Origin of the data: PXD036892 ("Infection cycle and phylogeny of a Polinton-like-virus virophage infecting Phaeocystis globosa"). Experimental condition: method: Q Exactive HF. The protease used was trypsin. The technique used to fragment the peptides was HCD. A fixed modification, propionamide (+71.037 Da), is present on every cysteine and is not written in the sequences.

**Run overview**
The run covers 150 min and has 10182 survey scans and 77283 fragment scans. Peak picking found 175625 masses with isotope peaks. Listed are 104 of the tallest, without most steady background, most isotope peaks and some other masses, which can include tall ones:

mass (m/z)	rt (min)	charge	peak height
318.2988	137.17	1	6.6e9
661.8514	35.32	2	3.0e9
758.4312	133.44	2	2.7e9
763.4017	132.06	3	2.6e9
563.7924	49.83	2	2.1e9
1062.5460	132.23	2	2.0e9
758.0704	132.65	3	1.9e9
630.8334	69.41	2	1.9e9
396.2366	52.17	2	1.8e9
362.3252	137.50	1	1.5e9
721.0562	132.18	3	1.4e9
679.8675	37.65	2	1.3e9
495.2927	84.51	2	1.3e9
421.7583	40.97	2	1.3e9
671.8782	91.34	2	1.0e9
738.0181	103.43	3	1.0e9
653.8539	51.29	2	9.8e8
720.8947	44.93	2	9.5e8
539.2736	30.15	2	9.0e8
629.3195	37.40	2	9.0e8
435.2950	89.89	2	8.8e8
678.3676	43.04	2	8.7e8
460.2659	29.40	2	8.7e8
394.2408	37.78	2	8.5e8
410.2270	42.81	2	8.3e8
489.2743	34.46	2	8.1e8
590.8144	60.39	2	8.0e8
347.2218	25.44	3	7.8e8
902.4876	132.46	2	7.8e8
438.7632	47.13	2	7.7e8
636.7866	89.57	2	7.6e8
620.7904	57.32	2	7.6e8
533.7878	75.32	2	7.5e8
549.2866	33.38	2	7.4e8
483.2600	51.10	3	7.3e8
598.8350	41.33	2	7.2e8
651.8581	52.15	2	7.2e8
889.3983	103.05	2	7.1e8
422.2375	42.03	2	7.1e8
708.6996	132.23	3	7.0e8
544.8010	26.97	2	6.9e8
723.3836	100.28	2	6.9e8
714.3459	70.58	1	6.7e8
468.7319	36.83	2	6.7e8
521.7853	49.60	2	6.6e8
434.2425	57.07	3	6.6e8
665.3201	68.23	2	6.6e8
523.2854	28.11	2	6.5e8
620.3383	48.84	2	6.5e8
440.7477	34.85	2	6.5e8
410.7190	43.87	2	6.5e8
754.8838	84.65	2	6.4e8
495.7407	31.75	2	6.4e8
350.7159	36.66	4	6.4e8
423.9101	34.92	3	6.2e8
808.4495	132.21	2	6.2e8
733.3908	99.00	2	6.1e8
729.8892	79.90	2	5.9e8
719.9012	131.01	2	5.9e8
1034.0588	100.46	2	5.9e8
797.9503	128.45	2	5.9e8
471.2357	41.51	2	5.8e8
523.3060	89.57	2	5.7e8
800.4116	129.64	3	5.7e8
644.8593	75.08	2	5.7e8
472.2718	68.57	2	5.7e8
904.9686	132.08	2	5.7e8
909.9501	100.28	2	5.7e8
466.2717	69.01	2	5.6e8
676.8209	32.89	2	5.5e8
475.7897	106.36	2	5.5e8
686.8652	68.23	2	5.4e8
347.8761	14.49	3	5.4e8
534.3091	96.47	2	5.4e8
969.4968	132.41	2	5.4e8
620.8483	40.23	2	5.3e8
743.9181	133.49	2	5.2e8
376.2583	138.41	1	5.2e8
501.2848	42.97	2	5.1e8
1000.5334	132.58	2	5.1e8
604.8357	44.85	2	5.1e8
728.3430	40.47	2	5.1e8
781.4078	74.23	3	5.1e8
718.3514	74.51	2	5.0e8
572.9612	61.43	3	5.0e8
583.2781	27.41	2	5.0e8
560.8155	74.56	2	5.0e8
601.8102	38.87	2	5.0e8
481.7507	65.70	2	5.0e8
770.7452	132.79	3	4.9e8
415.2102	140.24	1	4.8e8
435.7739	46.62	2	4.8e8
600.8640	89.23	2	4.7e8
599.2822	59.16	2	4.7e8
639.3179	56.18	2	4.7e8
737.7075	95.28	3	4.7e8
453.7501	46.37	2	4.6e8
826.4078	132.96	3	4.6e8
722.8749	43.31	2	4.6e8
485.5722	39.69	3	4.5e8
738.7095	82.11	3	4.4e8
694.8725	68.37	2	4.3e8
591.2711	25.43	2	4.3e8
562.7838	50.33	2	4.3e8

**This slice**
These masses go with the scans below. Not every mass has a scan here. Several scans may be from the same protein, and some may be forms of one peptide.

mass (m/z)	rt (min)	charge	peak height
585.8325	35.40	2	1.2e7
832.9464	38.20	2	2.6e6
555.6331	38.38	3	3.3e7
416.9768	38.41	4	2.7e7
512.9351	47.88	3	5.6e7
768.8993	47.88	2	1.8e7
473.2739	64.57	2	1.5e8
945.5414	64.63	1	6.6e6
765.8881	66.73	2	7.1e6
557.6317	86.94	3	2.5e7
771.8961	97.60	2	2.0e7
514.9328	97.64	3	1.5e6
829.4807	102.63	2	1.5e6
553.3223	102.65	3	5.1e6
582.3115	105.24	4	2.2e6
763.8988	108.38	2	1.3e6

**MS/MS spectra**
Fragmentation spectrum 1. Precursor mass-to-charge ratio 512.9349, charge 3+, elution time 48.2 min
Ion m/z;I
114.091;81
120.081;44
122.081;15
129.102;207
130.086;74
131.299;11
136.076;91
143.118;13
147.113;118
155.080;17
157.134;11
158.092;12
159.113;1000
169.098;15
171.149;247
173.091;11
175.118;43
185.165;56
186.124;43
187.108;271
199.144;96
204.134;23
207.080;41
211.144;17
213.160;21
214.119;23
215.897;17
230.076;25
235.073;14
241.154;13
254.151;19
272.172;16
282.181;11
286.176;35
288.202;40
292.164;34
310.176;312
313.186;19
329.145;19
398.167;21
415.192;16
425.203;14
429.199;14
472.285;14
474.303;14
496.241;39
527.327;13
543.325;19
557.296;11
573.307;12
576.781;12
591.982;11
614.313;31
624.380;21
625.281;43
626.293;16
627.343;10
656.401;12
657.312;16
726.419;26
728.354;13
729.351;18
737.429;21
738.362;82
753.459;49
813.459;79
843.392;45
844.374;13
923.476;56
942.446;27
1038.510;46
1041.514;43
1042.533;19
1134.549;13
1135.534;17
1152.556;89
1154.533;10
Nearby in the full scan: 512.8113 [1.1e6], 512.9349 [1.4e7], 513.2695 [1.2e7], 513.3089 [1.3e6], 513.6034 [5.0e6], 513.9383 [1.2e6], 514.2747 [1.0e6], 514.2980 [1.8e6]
Interpretation: SVVVNDGKLEADYK
Chance of being right: 99%
What each peak is: 147.113 is y1, 310.176 is y2, 425.203 is y3, 496.241 is y4, 625.281 is y5, 738.362 is y6, 923.476 is y8, 1038.510 is y9, 1152.556 is y10, 576.781 is y10²⁺, 187.108 is b2, 286.176 is b3, 614.313 is b6, 129.102 is y1-H2O, 130.086 is y1-NH3, 292.164 is y2-H2O, 1134.549 is y10-H2O, 1135.534 is y10-NH3, 169.098 is b2-H2O, 159.113 is a2, 171.149 is int VV-CO, 186.124 is int GK, 199.144 is int VV, 214.119 is int VN, 230.076 is int ND, 313.186 is int VVN, 329.145 is int VND, 415.192 is int NDGK, 429.199 is int LEAD, 136.076 is imm Y

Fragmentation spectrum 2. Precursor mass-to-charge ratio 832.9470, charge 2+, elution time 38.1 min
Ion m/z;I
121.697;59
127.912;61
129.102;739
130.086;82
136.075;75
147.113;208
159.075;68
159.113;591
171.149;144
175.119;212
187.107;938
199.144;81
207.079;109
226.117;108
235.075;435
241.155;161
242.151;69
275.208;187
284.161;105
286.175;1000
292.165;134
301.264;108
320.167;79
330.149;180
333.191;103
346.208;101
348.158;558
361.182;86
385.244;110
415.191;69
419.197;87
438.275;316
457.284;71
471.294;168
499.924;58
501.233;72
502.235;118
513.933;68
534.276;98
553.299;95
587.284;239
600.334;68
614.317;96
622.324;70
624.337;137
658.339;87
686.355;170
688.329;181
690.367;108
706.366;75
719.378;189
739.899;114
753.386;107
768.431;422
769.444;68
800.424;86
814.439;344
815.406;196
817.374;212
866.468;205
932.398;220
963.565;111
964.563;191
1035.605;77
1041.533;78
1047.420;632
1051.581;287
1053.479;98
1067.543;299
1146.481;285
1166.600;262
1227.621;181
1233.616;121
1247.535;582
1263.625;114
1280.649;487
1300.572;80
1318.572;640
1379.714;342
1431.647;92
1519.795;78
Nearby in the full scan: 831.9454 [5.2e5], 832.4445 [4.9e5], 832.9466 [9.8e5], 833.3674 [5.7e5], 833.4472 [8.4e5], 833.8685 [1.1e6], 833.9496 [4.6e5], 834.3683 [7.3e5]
Compared with scan 1, this peptide measures about 128.10 Da heavier. The peaks in common include that scan's b2, b3, b6 and y1. Moved by the same mass: scan 1's y2 to 438.275 (y3 here), y3 to 553.299 (y4 here), y4 to 624.337 (y5 here), y5 to 753.386 (y6 here), y6 to 866.468 (y7 here).
Interpretation: SVVVNDGKLEADYKK
Chance of being right: 99%
What each peak is: 147.113 is y1, 275.208 is y2, 438.275 is y3, 553.299 is y4, 624.337 is y5, 753.386 is y6, 866.468 is y7, 1051.581 is y9, 1166.600 is y10, 1280.649 is y11, 1379.714 is y12, 690.367 is y12²⁺, 739.899 is y13²⁺, 187.107 is b2, 286.175 is b3, 385.244 is b4, 614.317 is b6, 1227.621 is b12, 129.102 is y1-H2O, 130.086 is y1-NH3, 1263.625 is y11-NH3, 159.113 is a2, 415.191 is int NDGK, 136.075 is imm Y

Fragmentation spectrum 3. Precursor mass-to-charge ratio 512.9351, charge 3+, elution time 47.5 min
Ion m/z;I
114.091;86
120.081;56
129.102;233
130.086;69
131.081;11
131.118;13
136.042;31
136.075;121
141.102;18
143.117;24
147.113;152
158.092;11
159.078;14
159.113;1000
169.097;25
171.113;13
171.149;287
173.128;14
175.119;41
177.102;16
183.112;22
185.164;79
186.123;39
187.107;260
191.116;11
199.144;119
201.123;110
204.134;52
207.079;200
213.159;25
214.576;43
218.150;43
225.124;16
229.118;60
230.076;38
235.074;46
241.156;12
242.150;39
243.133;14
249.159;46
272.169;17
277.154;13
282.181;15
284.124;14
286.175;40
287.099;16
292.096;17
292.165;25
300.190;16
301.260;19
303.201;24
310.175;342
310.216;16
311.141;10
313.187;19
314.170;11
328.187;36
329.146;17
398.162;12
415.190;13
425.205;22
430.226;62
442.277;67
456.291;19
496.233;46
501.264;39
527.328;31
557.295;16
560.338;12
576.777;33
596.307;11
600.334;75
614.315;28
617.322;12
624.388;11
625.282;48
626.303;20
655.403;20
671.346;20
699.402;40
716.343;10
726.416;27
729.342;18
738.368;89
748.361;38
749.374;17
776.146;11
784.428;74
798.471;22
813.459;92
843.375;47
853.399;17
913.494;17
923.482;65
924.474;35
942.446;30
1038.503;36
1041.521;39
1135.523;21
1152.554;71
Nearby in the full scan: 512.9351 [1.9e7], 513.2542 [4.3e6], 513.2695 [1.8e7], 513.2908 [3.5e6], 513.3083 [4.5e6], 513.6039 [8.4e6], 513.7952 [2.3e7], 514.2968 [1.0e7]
Same precursor as scan 1. The peaks in common include that scan's y3, y4, y5, y6, y8, y9, y10 and y10²⁺.
Interpretation: SVVVNDGKLEADYK
Chance of being right: 99%
What each peak is: 147.113 is y1, 310.175 is y2, 425.205 is y3, 496.233 is y4, 625.282 is y5, 738.368 is y6, 923.482 is y8, 1038.503 is y9, 1152.554 is y10, 576.777 is y10²⁺, 626.303 is y11²⁺, 187.107 is b2, 286.175 is b3, 614.315 is b6, 671.346 is b7, 129.102 is y1-H2O, 130.086 is y1-NH3, 292.165 is y2-H2O, 1135.523 is y10-NH3, 169.097 is b2-H2O, 596.307 is b6-H2O, 159.113 is a2, 171.149 is int VV-CO, 186.123 is int GK, 199.144 is int VV, 225.124 is int LE-H2O, 230.076 is int ND, 243.133 is int LE, 287.099 is int NDG, 313.187 is int VVN, 314.170 is int LEA, 329.146 is int VND, 415.190 is int NDGK, 136.075 is imm Y

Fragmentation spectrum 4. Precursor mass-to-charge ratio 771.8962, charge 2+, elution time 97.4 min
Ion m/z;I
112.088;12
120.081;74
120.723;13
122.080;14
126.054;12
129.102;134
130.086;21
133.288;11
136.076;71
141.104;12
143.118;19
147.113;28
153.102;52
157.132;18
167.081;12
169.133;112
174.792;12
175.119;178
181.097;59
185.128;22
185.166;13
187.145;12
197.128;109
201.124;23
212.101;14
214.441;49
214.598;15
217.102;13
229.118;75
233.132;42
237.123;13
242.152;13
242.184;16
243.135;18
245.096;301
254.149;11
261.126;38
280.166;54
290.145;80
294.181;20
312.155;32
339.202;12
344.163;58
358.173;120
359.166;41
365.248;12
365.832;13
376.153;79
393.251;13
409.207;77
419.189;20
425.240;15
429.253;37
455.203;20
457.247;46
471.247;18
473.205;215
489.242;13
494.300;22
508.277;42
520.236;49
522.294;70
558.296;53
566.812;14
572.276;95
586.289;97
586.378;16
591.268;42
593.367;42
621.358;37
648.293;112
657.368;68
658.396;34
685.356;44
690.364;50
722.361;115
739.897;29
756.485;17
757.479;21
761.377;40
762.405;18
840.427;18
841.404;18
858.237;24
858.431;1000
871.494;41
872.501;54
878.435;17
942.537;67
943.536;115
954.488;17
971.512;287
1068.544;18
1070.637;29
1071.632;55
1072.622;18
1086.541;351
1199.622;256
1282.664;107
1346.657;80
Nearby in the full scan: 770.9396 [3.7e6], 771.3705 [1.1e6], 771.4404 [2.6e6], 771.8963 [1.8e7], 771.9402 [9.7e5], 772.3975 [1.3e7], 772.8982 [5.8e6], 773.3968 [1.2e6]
Interpretation: VPM(ox)IDLPLGATEDR
Chance of being right: 99%
What each peak is: 175.119 is y1, 290.145 is y2, 419.189 is y3, 520.236 is y4, 591.268 is y5, 648.293 is y6, 761.377 is y7, 858.431 is y8, 971.512 is y9, 1086.541 is y10, 1199.622 is y11, 1346.657 is y12, 722.361 is y13²⁺, 197.128 is b2, 344.163 is b3, 457.247 is b4, 572.276 is b5, 685.356 is b6, 840.427 is y8-H2O, 841.404 is y8-NH3, 954.488 is y9-NH3, 1282.664 is y12-CH4SO, 690.364 is y13-CH4SO²⁺, 280.166 is b3-CH4SO, 393.251 is b4-CH4SO, 508.277 is b5-CH4SO, 621.358 is b6-CH4SO, 169.133 is a2, 429.253 is a4, 739.897 is precursor-CH4SO²⁺, 201.124 is int ID-CO, 217.102 is int PM(ox)-CO, 229.118 is int ID, 233.132 is int M(ox)I-CO, 245.096 is int PM(ox), 261.126 is int M(ox)I, 339.202 is int PLGA, 376.153 is int M(ox)ID, 473.205 is int PM(ox)ID, 586.289 is int PM(ox)IDL, 112.088 is imm R-NH3

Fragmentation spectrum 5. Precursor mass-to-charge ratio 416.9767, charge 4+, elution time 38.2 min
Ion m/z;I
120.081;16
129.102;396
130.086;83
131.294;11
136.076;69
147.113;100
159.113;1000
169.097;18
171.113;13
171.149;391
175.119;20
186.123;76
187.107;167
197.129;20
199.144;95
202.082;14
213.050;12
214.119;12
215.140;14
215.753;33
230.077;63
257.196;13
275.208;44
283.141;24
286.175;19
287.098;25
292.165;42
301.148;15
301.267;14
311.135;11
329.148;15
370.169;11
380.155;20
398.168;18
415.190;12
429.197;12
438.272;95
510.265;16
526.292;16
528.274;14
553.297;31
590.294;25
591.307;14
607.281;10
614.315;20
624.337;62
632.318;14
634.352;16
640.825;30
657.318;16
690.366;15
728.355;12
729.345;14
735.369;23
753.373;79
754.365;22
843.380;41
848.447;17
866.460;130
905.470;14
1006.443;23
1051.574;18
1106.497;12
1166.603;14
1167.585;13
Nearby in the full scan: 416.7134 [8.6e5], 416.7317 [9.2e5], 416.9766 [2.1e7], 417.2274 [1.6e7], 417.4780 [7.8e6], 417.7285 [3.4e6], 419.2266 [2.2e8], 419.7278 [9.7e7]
The same neutral mass as scan 2, in a different charge state and at about the same time. Shared peaks include scan 2's y3, y4, y5, y6, y7, y9, y10 and y12²⁺.
Interpretation: SVVVNDGKLEADYKK
Chance of being right: 99%
What each peak is: 147.113 is y1, 275.208 is y2, 438.272 is y3, 553.297 is y4, 624.337 is y5, 753.373 is y6, 866.460 is y7, 1051.574 is y9, 526.292 is y9²⁺, 1166.603 is y10, 640.825 is y11²⁺, 690.366 is y12²⁺, 187.107 is b2, 286.175 is b3, 614.315 is b6, 129.102 is y1-H2O, 130.086 is y1-NH3, 257.196 is y2-H2O, 735.369 is y6-H2O, 848.447 is y7-H2O, 632.318 is y11-NH3²⁺, 169.097 is b2-H2O, 159.113 is a2, 171.149 is int VV-CO, 186.123 is int GK, 199.144 is int VV, 202.082 is int ND-CO, 214.119 is int VN, 230.077 is int ND, 287.098 is int NDG, 292.165 is int YK, 301.148 is int DGK, 329.148 is int VND, 415.190 is int NDGK, 429.197 is int LEAD, 136.076 is imm Y

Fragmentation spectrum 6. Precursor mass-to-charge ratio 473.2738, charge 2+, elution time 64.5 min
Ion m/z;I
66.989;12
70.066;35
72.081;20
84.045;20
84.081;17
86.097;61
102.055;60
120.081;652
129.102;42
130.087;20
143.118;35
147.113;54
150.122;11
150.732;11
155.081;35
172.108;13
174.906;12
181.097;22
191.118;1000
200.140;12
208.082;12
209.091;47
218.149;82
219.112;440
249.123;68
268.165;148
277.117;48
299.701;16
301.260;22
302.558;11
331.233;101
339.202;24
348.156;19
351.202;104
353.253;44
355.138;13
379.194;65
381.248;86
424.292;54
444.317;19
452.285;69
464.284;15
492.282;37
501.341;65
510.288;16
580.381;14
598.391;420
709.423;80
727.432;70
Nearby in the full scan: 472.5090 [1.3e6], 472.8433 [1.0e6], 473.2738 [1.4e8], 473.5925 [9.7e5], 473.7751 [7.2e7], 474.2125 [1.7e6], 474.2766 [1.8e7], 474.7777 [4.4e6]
Interpretation: AFEPGLLAK
Chance of being right: 99%
What each peak is: 147.113 is y1, 218.149 is y2, 331.233 is y3, 444.317 is y4, 501.341 is y5, 598.391 is y6, 299.701 is y6²⁺, 727.432 is y7, 219.112 is b2, 348.156 is b3, 129.102 is y1-H2O, 130.087 is y1-NH3, 200.140 is y2-H2O, 709.423 is y7-H2O, 191.118 is a2, 155.081 is int PG, 249.123 is int FE-CO, 268.165 is int PGL, 277.117 is int FE, 381.248 is int PGLL, 452.285 is int PGLLA, 70.066 is imm P, 84.045 is imm E-H2O, 84.081 is imm K-NH3, 86.097 is imm L/I, 102.055 is imm E, 120.081 is imm F

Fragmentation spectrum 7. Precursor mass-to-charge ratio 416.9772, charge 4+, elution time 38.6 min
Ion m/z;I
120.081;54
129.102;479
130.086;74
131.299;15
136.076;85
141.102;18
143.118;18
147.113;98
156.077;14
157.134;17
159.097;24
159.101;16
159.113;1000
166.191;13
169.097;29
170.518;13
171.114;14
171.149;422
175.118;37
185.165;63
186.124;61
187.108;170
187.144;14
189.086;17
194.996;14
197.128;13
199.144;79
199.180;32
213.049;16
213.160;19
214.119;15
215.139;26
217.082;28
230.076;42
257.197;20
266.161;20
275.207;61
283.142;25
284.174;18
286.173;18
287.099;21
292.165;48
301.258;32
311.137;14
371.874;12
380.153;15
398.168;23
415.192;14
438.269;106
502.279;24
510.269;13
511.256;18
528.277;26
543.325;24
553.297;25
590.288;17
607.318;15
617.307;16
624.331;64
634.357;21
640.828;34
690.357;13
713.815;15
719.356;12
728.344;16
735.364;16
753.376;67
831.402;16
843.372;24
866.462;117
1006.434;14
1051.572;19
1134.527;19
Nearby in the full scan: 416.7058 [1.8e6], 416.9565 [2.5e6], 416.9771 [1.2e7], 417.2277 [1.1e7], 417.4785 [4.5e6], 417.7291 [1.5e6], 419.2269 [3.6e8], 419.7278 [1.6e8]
The same neutral mass as scan 2, in a different charge state and at about the same time. The peaks in common include scan 2's y2, y3, y4, y5, y6, y7, y9 and y12²⁺.
Interpretation: SVVVNDGKLEADYKK
Chance of being right: 99%
What each peak is: 147.113 is y1, 275.207 is y2, 438.269 is y3, 553.297 is y4, 624.331 is y5, 753.376 is y6, 866.462 is y7, 1051.572 is y9, 640.828 is y11²⁺, 690.357 is y12²⁺, 187.108 is b2, 286.173 is b3, 129.102 is y1-H2O, 130.086 is y1-NH3, 257.197 is y2-H2O, 735.364 is y6-H2O, 169.097 is b2-H2O, 159.113 is a2, 171.149 is int VV-CO, 186.124 is int GK, 199.144 is int VV, 214.119 is int VN, 230.076 is int ND, 287.099 is int NDG, 292.165 is int YK, 415.192 is int NDGK, 136.076 is imm Y

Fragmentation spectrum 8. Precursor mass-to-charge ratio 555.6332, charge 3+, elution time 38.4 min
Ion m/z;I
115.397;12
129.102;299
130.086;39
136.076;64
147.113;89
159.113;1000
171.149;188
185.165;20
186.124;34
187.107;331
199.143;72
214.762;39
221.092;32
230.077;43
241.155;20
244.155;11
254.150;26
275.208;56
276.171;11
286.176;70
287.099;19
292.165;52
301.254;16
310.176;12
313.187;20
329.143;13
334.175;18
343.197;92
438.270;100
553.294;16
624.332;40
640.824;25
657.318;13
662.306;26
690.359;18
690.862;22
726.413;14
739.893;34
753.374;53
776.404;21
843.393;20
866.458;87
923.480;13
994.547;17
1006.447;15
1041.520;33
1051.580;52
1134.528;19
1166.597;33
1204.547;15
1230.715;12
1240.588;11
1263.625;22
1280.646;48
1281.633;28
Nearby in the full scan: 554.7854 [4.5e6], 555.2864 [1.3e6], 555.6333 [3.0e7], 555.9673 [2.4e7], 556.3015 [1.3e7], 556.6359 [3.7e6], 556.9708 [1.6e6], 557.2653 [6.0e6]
The same neutral mass as scan 5, in a different charge state and at about the same time. The peaks in common include that scan's y4, y5, y6, y7, y9, y10, y11²⁺ and y12²⁺.
Interpretation: SVVVNDGKLEADYKK
Chance of being right: 99%
What each peak is: 147.113 is y1, 275.208 is y2, 438.270 is y3, 553.294 is y4, 624.332 is y5, 753.374 is y6, 866.458 is y7, 994.547 is y8, 1051.580 is y9, 1166.597 is y10, 1280.646 is y11, 640.824 is y11²⁺, 690.359 is y12²⁺, 739.893 is y13²⁺, 187.107 is b2, 286.176 is b3, 129.102 is y1-H2O, 130.086 is y1-NH3, 1263.625 is y11-NH3, 159.113 is a2, 171.149 is int VV-CO, 186.124 is int GK, 199.143 is int VV, 230.077 is int ND, 287.099 is int NDG, 292.165 is int YK, 313.187 is int VVN, 329.143 is int VND, 136.076 is imm Y, 690.862 is y12²⁺ 13C

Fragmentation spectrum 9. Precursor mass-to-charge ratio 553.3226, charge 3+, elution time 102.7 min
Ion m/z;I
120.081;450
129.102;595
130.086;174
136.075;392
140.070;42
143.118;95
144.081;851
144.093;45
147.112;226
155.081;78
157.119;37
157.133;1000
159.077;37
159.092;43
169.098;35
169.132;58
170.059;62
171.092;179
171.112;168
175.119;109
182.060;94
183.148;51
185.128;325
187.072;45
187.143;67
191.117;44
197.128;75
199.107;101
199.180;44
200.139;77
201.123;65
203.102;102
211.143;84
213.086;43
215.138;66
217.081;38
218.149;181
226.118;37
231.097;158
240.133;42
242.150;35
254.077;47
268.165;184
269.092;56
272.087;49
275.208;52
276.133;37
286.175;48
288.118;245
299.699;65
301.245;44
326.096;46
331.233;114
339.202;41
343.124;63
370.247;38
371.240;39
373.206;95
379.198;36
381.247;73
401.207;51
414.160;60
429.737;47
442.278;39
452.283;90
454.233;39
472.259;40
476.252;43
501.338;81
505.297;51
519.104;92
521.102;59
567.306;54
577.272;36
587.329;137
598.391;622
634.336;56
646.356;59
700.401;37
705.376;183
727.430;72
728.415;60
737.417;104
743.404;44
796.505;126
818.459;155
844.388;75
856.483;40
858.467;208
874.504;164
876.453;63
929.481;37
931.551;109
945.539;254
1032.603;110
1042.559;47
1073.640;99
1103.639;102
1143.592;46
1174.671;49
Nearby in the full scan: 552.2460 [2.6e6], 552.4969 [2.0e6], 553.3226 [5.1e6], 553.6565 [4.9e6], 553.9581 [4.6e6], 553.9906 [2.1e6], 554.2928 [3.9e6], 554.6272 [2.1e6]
Against scan 6, this peptide measures about 712.41 Da heavier. Recurring here: that scan's y1, y2, y3, y5, y6, y6²⁺ and y7.
Interpretation: ALTEGIKAFEPGLLAK
Chance of being right: 99%
What each peak is: 147.112 is y1, 218.149 is y2, 331.233 is y3, 501.338 is y5, 598.391 is y6, 299.699 is y6²⁺, 727.430 is y7, 874.504 is y8, 945.539 is y9, 1073.640 is y10, 737.417 is y14²⁺, 185.128 is b2, 286.175 is b3, 129.102 is y1-H2O, 130.086 is y1-NH3, 200.139 is y2-H2O, 201.123 is y2-NH3, 856.483 is y8-H2O, 728.415 is y14-H2O²⁺, 268.165 is b3-H2O, 454.233 is b5-H2O, 1042.559 is b10-H2O, 157.133 is a2, 288.118 is int TEG, 370.247 is int GIKA, 381.247 is int PGLL, 452.283 is int PGLLA, 476.252 is int KAFE, 120.081 is imm F

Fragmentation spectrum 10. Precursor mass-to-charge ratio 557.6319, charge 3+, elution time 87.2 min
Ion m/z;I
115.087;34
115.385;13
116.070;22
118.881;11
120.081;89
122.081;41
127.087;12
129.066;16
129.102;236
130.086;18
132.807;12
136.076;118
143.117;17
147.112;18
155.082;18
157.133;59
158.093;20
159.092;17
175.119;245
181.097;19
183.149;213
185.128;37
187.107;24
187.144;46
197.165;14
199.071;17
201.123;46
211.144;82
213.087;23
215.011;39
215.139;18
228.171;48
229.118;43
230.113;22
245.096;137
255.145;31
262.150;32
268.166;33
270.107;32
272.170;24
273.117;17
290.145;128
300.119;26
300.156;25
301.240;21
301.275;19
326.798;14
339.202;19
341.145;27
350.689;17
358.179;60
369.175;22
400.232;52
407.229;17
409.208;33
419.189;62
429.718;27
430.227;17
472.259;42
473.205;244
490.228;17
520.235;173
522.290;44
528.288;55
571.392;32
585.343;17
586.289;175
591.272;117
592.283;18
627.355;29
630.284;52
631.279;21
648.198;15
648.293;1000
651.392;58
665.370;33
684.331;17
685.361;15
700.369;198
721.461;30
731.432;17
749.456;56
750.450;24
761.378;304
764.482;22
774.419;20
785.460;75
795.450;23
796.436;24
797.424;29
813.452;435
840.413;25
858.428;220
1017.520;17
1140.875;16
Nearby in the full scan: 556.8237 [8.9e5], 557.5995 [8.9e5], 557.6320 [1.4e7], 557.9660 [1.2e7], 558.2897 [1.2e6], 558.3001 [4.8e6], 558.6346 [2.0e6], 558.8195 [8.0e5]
Relative to scan 4, the neutral mass is about 128.10 Da heavier. The peaks in common include scan 4's y1, y2, y3, y4, y5, y6, y7 and y8. Shifted by that mass: scan 4's b3 to 472.259 (b4 here), b4 to 585.343 (b5 here), b5 to 700.369 (b6 here), b6 to 813.452 (b7 here).
Interpretation: KVPM(ox)IDLPLGATEDR
Chance of being right: 99%
What each peak is: 175.119 is y1, 290.145 is y2, 419.189 is y3, 520.235 is y4, 591.272 is y5, 648.293 is y6, 761.378 is y7, 858.428 is y8, 429.718 is y8²⁺, 228.171 is b2, 472.259 is b4, 585.343 is b5, 700.369 is b6, 350.689 is b6²⁺, 813.452 is b7, 407.229 is b7²⁺, 158.093 is y1-NH3, 273.117 is y2-NH3, 630.284 is y6-H2O, 840.413 is y8-H2O, 211.144 is b2-NH3, 749.456 is b7-CH4SO, 785.460 is a7, 129.066 is int GA, 201.123 is int ID-CO, 229.118 is int ID, 230.113 is int GAT, 245.096 is int PM(ox), 268.166 is int PLG, 339.202 is int PLGA, 358.179 is int PM(ox)I, 473.205 is int PM(ox)ID, 586.289 is int PM(ox)IDL

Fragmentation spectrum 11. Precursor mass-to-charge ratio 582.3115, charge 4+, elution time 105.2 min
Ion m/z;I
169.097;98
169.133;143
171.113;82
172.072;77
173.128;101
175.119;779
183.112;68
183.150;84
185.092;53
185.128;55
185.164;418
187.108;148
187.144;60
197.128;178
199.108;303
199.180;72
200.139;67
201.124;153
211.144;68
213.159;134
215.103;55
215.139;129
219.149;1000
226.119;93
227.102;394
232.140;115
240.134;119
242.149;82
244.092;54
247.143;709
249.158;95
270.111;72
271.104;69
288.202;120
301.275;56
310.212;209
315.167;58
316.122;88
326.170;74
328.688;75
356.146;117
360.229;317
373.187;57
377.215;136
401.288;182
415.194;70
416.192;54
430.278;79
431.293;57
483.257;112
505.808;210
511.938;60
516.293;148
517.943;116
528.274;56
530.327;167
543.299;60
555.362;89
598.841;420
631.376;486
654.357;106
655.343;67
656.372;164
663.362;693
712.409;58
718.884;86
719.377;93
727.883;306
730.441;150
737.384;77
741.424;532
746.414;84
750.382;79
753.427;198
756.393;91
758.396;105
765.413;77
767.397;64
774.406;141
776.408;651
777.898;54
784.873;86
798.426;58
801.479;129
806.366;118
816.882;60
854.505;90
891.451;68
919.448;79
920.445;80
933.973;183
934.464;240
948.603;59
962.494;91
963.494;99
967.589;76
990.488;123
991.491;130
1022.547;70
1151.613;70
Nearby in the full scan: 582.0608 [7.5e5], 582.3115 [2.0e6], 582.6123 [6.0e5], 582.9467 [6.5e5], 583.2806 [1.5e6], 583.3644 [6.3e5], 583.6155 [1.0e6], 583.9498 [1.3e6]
Interpretation: FVLVGSGNPEEGELRPQLLDR isolated at M+1
Chance of being right: 98%
What each peak is: 175.119 is y1, 741.424 is y6, 505.808 is y8²⁺, 598.841 is y10²⁺, 663.362 is y11²⁺, 727.883 is y12²⁺, 776.408 is y13²⁺, 517.943 is y13³⁺, 933.973 is y17²⁺, 247.143 is b2, 360.229 is b3, 774.406 is b8, 654.357 is y11-H2O²⁺, 718.884 is y12-H2O²⁺, 719.377 is y12-NH3²⁺, 767.397 is y13-H2O²⁺, 219.149 is a2, 746.414 is a8, 172.072 is int GN, 185.164 is int VL-CO, 199.108 is int PE-CO, 213.159 is int VL, 226.119 is int PQ, 227.102 is int PE, 242.149 is int QL, 316.122 is int GSGN, 356.146 is int PEE

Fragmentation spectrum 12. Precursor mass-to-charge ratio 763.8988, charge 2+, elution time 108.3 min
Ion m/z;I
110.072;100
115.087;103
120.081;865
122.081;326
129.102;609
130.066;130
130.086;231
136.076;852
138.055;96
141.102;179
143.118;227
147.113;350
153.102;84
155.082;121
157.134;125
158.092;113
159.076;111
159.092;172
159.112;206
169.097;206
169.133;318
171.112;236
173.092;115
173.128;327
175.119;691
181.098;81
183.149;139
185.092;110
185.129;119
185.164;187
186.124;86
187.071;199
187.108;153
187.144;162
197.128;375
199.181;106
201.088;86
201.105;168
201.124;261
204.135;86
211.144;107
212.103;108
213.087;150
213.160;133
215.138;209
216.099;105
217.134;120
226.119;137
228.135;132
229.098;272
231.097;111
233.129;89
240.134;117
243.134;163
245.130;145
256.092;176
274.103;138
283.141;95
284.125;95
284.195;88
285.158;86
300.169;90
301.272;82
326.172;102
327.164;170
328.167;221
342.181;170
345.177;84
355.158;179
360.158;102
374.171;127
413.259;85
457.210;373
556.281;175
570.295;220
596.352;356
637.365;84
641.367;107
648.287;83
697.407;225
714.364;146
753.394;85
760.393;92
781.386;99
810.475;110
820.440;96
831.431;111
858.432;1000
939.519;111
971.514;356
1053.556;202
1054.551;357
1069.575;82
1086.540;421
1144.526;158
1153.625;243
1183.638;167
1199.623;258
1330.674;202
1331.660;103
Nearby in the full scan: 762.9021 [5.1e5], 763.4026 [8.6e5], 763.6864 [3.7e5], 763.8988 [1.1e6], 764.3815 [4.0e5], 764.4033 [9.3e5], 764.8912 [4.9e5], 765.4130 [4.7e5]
Against scan 4, this peptide measures about 15.99 Da lighter. Recurring here: scan 4's b2, y1, y6, y8, y9, y10 and y11. Shifted by that mass, divided by the ion's charge: that scan's b3 to 328.167, b5 to 556.281, y12 to 1330.674, y13²⁺ to 714.364.
Interpretation: VPMIDLPLGATEDR
Chance of being right: 99%
What each peak is: 175.119 is y1, 648.287 is y6, 858.432 is y8, 971.514 is y9, 1086.540 is y10, 1199.623 is y11, 1330.674 is y12, 714.364 is y13²⁺, 197.128 is b2, 328.167 is b3, 556.281 is b5, 158.092 is y1-NH3, 169.133 is a2, 326.172 is int DLP, 360.158 is int MID, 457.210 is int PMID, 570.295 is int PMIDL

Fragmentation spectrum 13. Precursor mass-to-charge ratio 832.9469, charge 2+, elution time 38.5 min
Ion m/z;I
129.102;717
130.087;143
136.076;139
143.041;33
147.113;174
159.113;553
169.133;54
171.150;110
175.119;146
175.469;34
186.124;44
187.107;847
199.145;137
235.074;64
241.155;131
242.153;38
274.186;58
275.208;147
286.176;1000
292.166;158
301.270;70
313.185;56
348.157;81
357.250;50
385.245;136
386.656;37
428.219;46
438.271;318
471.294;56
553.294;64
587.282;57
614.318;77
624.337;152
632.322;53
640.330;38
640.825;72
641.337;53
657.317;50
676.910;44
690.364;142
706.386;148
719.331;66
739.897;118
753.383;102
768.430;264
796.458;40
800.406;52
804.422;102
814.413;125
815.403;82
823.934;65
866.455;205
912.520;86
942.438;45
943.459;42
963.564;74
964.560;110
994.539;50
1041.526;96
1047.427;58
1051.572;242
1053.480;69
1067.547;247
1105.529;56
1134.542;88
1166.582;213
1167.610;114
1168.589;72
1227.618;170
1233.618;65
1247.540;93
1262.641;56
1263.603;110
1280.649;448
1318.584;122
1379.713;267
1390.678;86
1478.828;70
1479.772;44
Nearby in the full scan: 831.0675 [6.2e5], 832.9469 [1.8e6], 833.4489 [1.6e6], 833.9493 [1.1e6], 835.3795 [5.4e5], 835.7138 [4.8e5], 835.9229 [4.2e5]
Same precursor as scan 2 and at about the same time. The peaks in common include that scan's y6, y7, y9, y10, y11, y12, y12²⁺ and y13²⁺.
Interpretation: SVVVNDGKLEADYKK
Chance of being right: 99%
What each peak is: 147.113 is y1, 275.208 is y2, 438.271 is y3, 553.294 is y4, 624.337 is y5, 753.383 is y6, 866.455 is y7, 994.539 is y8, 1051.572 is y9, 1166.582 is y10, 1280.649 is y11, 640.825 is y11²⁺, 1379.713 is y12, 690.364 is y12²⁺, 739.897 is y13²⁺, 187.107 is b2, 286.176 is b3, 385.245 is b4, 614.318 is b6, 912.520 is b9, 1227.618 is b12, 1390.678 is b13, 129.102 is y1-H2O, 130.087 is y1-NH3, 1262.641 is y11-H2O, 1263.603 is y11-NH3, 632.322 is y11-NH3²⁺, 159.113 is a2, 357.250 is a4, 823.934 is precursor-H2O²⁺, 171.150 is int VV-CO, 186.124 is int GK, 199.145 is int VV, 292.166 is int YK, 313.185 is int VVN, 136.076 is imm Y

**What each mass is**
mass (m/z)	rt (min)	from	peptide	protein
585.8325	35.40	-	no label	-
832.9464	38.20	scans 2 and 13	SVVVNDGKLEADYKK	chlL
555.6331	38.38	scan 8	SVVVNDGKLEADYKK	chlL
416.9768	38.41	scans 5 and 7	SVVVNDGKLEADYKK	chlL
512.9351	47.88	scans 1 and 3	SVVVNDGKLEADYK	chlL
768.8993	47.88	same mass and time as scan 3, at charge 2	SVVVNDGKLEADYK	chlL
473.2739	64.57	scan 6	AFEPGLLAK	chlL
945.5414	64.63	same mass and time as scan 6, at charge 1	AFEPGLLAK	chlL
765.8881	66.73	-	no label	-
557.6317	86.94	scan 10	KVPM(ox)IDLPLGATEDR	chlL
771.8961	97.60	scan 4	VPM(ox)IDLPLGATEDR	chlL
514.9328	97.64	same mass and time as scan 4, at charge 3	VPM(ox)IDLPLGATEDR	chlL
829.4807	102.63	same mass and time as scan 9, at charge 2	ALTEGIKAFEPGLLAK	chlL
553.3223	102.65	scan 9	ALTEGIKAFEPGLLAK	chlL
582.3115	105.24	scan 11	FVLVGSGNPEEGELRPQLLDR isolated at M+1	chlL
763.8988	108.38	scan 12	VPMIDLPLGATEDR	chlL

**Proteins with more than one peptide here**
- Scans 1, 2, 3, 4, 5, 6, 7, 8, 9, 10, 11, 12 and 13: 7 peptides of Mg-protoporphyrin IX chelatase (chlL, R9ZSC9, Phaeocystis globosa). These scans cover residues 92-120, 130-145 and 191-211 of its 353 residues.